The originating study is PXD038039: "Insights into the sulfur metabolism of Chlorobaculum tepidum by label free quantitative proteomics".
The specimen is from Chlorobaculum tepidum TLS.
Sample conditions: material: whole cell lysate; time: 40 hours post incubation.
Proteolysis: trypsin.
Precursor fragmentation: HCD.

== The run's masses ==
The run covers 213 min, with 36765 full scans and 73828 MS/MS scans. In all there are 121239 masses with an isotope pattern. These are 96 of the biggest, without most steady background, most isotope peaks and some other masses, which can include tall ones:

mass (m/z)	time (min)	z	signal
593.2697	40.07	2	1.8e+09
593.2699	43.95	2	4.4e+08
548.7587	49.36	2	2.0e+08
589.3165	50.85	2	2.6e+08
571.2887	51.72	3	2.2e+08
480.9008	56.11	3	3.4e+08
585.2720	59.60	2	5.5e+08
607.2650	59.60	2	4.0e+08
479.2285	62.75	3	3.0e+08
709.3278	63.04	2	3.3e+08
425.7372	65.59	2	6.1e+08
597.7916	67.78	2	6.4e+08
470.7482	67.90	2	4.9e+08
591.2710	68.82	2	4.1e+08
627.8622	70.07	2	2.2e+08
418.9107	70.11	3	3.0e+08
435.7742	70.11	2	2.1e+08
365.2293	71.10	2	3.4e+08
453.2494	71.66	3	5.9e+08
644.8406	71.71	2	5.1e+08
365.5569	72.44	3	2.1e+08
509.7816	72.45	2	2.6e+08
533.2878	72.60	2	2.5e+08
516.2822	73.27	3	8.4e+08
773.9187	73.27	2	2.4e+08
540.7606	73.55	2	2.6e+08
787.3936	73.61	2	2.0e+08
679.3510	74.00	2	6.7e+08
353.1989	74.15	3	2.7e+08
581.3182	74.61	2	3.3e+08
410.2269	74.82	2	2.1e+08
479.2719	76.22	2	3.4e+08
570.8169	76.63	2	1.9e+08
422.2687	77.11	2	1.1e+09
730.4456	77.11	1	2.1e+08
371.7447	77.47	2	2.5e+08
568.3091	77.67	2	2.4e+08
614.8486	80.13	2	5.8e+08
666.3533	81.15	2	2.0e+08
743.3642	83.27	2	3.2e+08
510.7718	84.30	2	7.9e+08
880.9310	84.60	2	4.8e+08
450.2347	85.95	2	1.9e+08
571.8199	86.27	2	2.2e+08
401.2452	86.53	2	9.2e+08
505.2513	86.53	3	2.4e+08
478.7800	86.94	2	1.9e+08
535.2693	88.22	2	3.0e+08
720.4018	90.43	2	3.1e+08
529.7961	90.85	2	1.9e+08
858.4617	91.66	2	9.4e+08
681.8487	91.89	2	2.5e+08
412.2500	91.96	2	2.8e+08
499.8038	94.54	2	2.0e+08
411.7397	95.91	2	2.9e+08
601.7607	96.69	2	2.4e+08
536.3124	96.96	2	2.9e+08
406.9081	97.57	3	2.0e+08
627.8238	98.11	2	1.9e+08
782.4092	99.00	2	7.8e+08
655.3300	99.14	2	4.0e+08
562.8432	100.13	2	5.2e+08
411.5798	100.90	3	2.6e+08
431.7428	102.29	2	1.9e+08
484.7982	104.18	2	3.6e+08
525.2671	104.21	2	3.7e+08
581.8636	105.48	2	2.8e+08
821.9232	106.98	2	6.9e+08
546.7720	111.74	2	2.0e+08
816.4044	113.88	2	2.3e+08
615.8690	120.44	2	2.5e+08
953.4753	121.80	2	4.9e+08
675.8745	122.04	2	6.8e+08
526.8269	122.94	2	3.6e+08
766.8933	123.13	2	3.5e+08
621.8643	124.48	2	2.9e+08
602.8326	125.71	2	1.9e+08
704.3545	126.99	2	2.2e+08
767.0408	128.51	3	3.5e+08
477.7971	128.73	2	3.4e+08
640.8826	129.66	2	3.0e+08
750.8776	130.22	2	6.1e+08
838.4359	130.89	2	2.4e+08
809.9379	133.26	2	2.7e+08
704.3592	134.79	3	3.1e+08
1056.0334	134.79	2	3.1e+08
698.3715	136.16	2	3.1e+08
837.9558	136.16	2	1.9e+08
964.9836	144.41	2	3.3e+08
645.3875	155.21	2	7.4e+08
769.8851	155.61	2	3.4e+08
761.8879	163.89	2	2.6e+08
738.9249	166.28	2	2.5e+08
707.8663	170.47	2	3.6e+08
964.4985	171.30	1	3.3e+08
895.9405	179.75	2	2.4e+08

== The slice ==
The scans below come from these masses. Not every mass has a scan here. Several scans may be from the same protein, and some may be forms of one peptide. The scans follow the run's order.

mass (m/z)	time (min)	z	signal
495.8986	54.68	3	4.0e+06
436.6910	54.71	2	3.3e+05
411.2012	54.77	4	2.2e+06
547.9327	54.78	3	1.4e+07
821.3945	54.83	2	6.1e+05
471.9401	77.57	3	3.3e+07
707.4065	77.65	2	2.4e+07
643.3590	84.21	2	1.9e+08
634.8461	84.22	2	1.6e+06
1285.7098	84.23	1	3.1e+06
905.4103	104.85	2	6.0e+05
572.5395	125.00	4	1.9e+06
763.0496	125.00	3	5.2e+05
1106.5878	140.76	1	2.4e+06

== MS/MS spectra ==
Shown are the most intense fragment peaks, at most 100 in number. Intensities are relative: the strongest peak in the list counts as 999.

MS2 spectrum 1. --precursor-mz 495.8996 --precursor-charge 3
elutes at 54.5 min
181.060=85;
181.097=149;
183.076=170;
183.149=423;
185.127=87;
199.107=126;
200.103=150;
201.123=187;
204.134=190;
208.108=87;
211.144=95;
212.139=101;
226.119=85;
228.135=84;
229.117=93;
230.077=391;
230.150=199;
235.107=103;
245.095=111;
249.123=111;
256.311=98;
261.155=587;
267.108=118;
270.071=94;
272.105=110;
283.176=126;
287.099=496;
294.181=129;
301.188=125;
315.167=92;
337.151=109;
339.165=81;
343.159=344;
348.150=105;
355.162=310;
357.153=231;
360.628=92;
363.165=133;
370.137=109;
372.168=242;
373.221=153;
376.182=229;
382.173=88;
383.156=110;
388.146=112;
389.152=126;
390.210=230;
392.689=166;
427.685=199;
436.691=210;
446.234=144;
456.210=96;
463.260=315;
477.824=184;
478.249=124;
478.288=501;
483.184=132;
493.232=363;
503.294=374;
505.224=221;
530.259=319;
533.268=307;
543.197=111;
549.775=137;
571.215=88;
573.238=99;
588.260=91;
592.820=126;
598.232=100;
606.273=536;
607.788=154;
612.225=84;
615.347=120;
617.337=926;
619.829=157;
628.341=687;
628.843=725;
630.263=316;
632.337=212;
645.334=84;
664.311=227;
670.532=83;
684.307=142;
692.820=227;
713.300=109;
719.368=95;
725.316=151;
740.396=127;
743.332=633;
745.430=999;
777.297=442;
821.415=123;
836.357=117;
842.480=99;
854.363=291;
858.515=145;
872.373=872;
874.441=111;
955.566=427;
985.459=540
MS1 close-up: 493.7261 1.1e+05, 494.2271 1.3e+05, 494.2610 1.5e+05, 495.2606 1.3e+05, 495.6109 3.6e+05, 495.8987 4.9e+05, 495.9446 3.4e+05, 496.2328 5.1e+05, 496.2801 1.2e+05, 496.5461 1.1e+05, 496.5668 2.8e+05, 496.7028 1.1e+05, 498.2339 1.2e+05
ID: TGNDLIEHTEDGGK, 0.99
Explained peaks: 204.134 (y2+) | 230.077 (int(DGG)) | 261.155 (y3+) | 287.099 (int(GND)) | 343.159 (int(NDL)) | 363.165 (y7-H2O++) | 370.137 (b4-H2O+) | 372.168 (y7++) | 376.182 (y4+) | 388.146 (b4+) | 427.685 (y8-H2O++) | 436.691 (y8++) | 483.184 (int(HTED)) | 493.232 (y9++) | 505.224 (y5+) | 549.775 (y10++) | 588.260 (y6-H2O+) | 606.273 (y6+) | 664.311 (y12++) | 684.307 (y13-NH3++) | 692.820 (y13++) | 725.316 (y7-H2O+) | 743.332 (y7+) | 854.363 (y8-H2O+) | 872.373 (y8+) | 985.459 (y9+)
Likely interfering peptide: TKANDPIKNIQSR (3+, m/z 495.61): 230.150 (b2+) | 301.188 (b3+) | 390.210 (y3+) | 503.294 (y4+) | 530.259 (b5+) | 617.337 (y5+) | 740.396 (b7+) | 745.430 (y6+) | 858.515 (y7+) | 955.566 (y8+)

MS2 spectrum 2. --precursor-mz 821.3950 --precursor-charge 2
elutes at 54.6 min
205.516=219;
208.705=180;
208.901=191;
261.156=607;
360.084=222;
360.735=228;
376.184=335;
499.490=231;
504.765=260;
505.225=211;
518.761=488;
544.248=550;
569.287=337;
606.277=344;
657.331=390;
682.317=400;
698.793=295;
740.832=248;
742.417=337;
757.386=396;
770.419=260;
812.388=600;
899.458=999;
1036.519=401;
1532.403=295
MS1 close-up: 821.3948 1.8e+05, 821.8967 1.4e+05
Against scan 1, this peptide measures about 156.10 Da heavier. The peaks in common include scan 1's y3+, y4+, y5+ and y6+. Shifted by that mass: scan 1's b4+ to 544.248 (b5+ here).
ID: RTGNDLIEHTEDGGK, 0.99
Explained peaks: 261.156 (y3+) | 376.184 (y4+) | 505.225 (y5+) | 518.761 (b9++) | 544.248 (b5+) | 569.287 (b10++) | 606.277 (y6+) | 657.331 (b6+) | 682.317 (b12-H2O++) | 742.417 (a7+) | 770.419 (b7+) | 812.388 (prec-H2O++) | 899.458 (b8+) | 1036.519 (b9+)

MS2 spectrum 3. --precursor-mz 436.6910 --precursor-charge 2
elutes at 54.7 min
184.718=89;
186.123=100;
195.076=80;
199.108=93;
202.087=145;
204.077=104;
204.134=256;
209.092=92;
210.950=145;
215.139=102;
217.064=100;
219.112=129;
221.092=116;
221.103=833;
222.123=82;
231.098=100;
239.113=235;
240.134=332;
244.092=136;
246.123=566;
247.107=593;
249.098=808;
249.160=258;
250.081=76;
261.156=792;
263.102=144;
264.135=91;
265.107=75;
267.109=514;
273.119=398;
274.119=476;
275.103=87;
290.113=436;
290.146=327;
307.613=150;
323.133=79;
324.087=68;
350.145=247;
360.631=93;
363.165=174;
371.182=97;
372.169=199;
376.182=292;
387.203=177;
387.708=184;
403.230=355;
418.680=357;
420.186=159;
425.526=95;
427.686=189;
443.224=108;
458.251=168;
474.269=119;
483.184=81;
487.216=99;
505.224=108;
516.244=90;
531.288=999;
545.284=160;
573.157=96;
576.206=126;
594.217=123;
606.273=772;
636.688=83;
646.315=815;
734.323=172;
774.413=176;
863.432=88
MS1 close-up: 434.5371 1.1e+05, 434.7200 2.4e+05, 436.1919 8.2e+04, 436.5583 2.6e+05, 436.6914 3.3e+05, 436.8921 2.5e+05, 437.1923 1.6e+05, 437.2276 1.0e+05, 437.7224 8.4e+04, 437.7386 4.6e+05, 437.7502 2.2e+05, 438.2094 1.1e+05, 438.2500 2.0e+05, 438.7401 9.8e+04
Relative to scan 1, the neutral mass is about 613.31 Da lighter. The peaks in common include scan 1's y2+, y3+, y4+, y5+, y6+ and y7++.
ID: EHTEDGGK, 0.99
Explained peaks: 186.123 (y2-H2O+) | 204.134 (y2+) | 239.113 (a2+) | 249.098 (b2-H2O+) | 261.156 (y3+) | 267.109 (b2+) | 350.145 (b3-H2O+) | 363.165 (y7-H2O++) | 372.169 (y7++) | 376.182 (y4+) | 427.686 (prec-H2O++) | 483.184 (int(HTED)) | 487.216 (y5-H2O+) | 505.224 (y5+) | 594.217 (b5-H2O+) | 606.273 (y6+)

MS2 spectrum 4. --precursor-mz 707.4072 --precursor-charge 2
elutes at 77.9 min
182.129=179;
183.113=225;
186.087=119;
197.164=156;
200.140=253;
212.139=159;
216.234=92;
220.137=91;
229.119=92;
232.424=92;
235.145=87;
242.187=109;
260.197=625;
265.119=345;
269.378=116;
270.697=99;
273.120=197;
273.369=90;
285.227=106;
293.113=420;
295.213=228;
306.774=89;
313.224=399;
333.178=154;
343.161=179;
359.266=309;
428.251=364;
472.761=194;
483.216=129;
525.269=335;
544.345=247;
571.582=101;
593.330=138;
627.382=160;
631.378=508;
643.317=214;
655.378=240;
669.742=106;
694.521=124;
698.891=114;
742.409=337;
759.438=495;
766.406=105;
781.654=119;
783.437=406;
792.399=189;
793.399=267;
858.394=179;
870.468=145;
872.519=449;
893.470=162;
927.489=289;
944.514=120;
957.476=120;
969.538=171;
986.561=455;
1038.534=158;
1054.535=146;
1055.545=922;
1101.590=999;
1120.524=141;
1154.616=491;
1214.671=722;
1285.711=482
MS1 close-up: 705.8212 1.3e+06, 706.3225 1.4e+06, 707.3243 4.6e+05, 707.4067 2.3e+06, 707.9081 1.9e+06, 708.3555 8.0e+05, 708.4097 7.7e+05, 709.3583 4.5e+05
ID: KAIDNLQSGQVLK, 0.99
Explained peaks: 182.129 (b2-H2O+) | 183.113 (b2-NH3+) | 186.087 (int(GQ)) | 200.140 (b2+) | 229.119 (int(ID)) | 242.187 (y2-H2O+) | 260.197 (y2+) | 273.120 (int(QSG)) | 285.227 (a3+) | 295.213 (b3-H2O+) | 313.224 (b3+) | 343.161 (int(IDN)) | 359.266 (y3+) | 428.251 (b4+) | 525.269 (b5-NH3+) | 544.345 (y5+) | 627.382 (a6+) | 631.378 (y6+) | 655.378 (b6+) | 698.891 (prec-NH3++) | 742.409 (y7-NH3+) | 759.438 (y7+) | 766.406 (b7-NH3+) | 783.437 (b7+) | 870.468 (b8+) | 872.519 (y8+) | 927.489 (b9+) | 969.538 (y9-NH3+) | 986.561 (y9+) | 1055.545 (b10+) | 1101.590 (y10+) | 1154.616 (b11+) | 1214.671 (y11+) | 1285.711 (y12+)

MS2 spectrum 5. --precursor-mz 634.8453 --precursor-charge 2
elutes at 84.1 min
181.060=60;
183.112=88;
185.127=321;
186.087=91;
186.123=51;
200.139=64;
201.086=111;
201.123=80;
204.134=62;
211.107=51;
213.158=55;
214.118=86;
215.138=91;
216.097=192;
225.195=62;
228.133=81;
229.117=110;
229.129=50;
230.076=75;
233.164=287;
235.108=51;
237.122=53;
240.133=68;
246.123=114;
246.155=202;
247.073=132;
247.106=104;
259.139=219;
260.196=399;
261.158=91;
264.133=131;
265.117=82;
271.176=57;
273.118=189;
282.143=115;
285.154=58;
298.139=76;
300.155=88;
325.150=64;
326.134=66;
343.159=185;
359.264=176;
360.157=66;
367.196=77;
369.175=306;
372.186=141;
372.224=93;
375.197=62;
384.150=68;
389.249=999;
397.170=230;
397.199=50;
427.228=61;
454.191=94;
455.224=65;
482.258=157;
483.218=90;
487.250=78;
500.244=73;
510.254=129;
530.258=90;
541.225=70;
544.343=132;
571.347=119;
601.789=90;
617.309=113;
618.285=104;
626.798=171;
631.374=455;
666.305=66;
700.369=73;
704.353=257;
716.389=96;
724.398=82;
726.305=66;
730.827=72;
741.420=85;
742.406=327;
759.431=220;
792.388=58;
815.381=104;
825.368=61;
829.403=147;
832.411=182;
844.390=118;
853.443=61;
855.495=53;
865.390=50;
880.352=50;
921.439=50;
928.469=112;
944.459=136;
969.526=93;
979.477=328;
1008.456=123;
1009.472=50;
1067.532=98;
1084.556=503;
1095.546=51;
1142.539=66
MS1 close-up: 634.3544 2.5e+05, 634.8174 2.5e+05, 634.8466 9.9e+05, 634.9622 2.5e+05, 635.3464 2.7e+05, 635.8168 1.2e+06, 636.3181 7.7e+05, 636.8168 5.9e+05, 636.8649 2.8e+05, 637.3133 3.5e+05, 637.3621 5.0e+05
Compared with scan 4, the neutral mass is about 145.12 Da lighter. Shared peaks include that scan's y2+, y3+, y5+, y6+ and y7+. Shifted by that mass: that scan's b6+ to 510.254 (b5+ here).
ID: AIDN[Ammonia-loss]LQSGQVLK, 0.75
Explained peaks: 185.127 (b2+) | 260.196 (y2+) | 273.118 (int(QSG)) | 282.143 (b3-H2O+) | 285.154 (int(GQV)) | 300.155 (b3+) | 326.134 (int(IDN[Ammonia-loss])) | 359.264 (y3+) | 369.175 (a4+) | 372.186 (int(SGQV)) | 397.170 (b4+) | 454.191 (int(DN[Ammonia-loss]LQ)) | 482.258 (a5+) | 510.254 (b5+) | 544.343 (y5+) | 631.374 (y6+) | 741.420 (y7-H2O+) | 742.406 (y7-NH3+) | 759.431 (y7+) | 855.495 (y8-NH3+) | 969.526 (y9+) | 1067.532 (y10-NH3+) | 1084.556 (y10+)

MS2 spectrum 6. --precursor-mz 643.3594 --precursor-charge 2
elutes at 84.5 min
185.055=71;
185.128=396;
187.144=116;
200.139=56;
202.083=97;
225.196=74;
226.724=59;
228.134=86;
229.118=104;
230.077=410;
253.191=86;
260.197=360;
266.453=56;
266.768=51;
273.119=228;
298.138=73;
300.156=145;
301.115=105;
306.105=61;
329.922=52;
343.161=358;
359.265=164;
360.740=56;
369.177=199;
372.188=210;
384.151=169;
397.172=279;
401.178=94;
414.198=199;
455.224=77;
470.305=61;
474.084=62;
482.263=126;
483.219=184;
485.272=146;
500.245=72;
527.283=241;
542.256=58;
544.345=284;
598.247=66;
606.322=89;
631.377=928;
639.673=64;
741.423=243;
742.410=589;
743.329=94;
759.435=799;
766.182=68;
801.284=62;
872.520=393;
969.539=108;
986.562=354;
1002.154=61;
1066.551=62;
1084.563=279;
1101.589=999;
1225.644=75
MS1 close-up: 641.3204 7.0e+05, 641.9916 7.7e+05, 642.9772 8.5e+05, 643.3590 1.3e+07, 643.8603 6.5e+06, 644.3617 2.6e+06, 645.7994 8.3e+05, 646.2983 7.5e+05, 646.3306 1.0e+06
Against scan 4, the neutral mass is about 128.10 Da lighter. Shared peaks include scan 4's y2+, y3+, y5+, y6+, y7+, y8+, y9+ and y10+. Shifted by that mass: scan 4's b3+ to 185.128 (b2+ here), b4+ to 300.156 (b3+ here), b6+ to 527.283 (b5+ here).
ID: AIDNLQSGQVLK, 0.99
Explained peaks: 185.128 (b2+) | 200.139 (int(NL-CO)) | 202.083 (int(DN-CO)) | 228.134 (int(NL)) | 229.118 (int(ID)) | 230.077 (int(DN)) | 260.197 (y2+) | 273.119 (int(QSG)) | 300.156 (b3+) | 343.161 (int(IDN)) | 359.265 (y3+) | 372.188 (int(SGQV)) | 397.172 (b4-NH3+) | 401.178 (int(QSGQ)) | 414.198 (b4+) | 485.272 (y9-NH3++) | 527.283 (b5+) | 544.345 (y5+) | 631.377 (y6+) | 741.423 (y7-H2O+) | 742.410 (y7-NH3+) | 759.435 (y7+) | 872.520 (y8+) | 969.539 (y9-NH3+) | 986.562 (y9+) | 1084.563 (y10-NH3+) | 1101.589 (y10+)

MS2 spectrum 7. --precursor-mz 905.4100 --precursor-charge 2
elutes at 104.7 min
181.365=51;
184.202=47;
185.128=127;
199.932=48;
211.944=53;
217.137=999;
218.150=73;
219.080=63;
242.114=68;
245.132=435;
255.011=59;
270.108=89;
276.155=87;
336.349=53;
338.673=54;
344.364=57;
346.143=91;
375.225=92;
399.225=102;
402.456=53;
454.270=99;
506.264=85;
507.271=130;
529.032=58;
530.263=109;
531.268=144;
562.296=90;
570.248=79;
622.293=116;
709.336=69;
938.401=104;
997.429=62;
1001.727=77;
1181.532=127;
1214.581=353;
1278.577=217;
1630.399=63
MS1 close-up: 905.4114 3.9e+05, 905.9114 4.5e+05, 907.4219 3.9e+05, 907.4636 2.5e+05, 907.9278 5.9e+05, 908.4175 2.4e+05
ID: MIATDPGSVNDM[Oxidation]ASWAK, 0.90
Explained peaks: 185.128 (int(IA)) | 217.137 (a2+) | 218.150 (y2+) | 219.080 (int(M[Oxidation]A)) | 242.114 (int(PGS)) | 245.132 (b2+) | 270.108 (int(DPG)) | 562.296 (y5+) | 570.248 (int(PGSVND)) | 709.336 (y6+) | 938.401 (y8+) | 1181.532 (y11+) | 1214.581 (y12-CH4SO+) | 1278.577 (y12+)

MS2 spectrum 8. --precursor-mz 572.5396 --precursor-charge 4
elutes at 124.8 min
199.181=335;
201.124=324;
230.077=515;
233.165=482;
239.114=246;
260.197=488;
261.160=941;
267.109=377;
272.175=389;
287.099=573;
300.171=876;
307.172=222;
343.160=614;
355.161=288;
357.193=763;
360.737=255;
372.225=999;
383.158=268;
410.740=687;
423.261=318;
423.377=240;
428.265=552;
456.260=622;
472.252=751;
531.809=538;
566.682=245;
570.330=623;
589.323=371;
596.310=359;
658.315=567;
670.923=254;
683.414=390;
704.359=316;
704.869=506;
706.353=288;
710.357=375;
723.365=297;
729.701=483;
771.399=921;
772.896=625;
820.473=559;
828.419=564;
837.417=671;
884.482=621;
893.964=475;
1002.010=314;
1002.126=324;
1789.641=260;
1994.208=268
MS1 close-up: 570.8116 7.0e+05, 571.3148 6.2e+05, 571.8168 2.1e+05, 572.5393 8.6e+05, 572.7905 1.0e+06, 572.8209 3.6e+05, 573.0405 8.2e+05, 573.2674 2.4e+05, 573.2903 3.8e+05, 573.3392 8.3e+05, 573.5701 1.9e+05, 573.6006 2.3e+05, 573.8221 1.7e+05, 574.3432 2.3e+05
Relative to scan 1, the neutral mass is about 801.45 Da heavier. Shifted by that mass, divided by the ion's charge: that scan's y7++ to 772.896 (y13++ here), y8++ to 837.417 (y14++ here), y9++ to 893.964 (y15++ here).
ID: TGNDLIEHTEDGGKHIFYIK, 0.99
Explained peaks: 230.077 (int(DGG)) | 260.197 (y2+) | 287.099 (int(GND)) | 343.160 (int(NDL)) | 410.740 (y6++) | 423.261 (y3+) | 531.809 (y9++) | 570.330 (y4+) | 589.323 (y10++) | 596.310 (y15+++) | 683.414 (y5+) | 710.357 (y18+++) | 772.896 (y13++) | 820.473 (y6+) | 828.419 (y14-H2O++) | 837.417 (y14++) | 893.964 (y15++)

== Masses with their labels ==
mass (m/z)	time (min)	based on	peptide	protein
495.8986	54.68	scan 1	TGNDLIEHTEDGGK	UPF0033 domain-containing protein (Q8KE43)
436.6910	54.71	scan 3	EHTEDGGK	UPF0033 domain-containing protein (Q8KE43)
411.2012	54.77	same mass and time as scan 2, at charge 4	RTGNDLIEHTEDGGK	UPF0033 domain-containing protein (Q8KE43)
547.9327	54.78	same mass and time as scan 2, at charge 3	RTGNDLIEHTEDGGK	UPF0033 domain-containing protein (Q8KE43)
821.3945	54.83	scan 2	RTGNDLIEHTEDGGK	UPF0033 domain-containing protein (Q8KE43)
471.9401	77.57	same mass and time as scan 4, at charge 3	KAIDNLQSGQVLK	UPF0033 domain-containing protein (Q8KE43)
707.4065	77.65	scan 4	KAIDNLQSGQVLK	UPF0033 domain-containing protein (Q8KE43)
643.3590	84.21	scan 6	AIDNLQSGQVLK	UPF0033 domain-containing protein (Q8KE43)
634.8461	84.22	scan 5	AIDN[Ammonia-loss]LQSGQVLK (uncertain)	UPF0033 domain-containing protein (Q8KE43), if the peptide is right
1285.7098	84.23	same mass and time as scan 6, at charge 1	AIDNLQSGQVLK	UPF0033 domain-containing protein (Q8KE43)
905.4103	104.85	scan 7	MIATDPGSVNDM[Oxidation]ASWAK	UPF0033 domain-containing protein (Q8KE43)
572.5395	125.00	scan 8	TGNDLIEHTEDGGKHIFYIK	UPF0033 domain-containing protein (Q8KE43)
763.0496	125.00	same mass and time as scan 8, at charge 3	TGNDLIEHTEDGGKHIFYIK	UPF0033 domain-containing protein (Q8KE43)
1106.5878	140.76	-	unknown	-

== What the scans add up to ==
- Scans 1, 2, 3, 4, 6, 7 and 8: 7 peptides of UPF0033 domain-containing protein (CT0847, Q8KE43). These scans cover residues 26-76 of its 78 residues. Scan 5 may belong here too.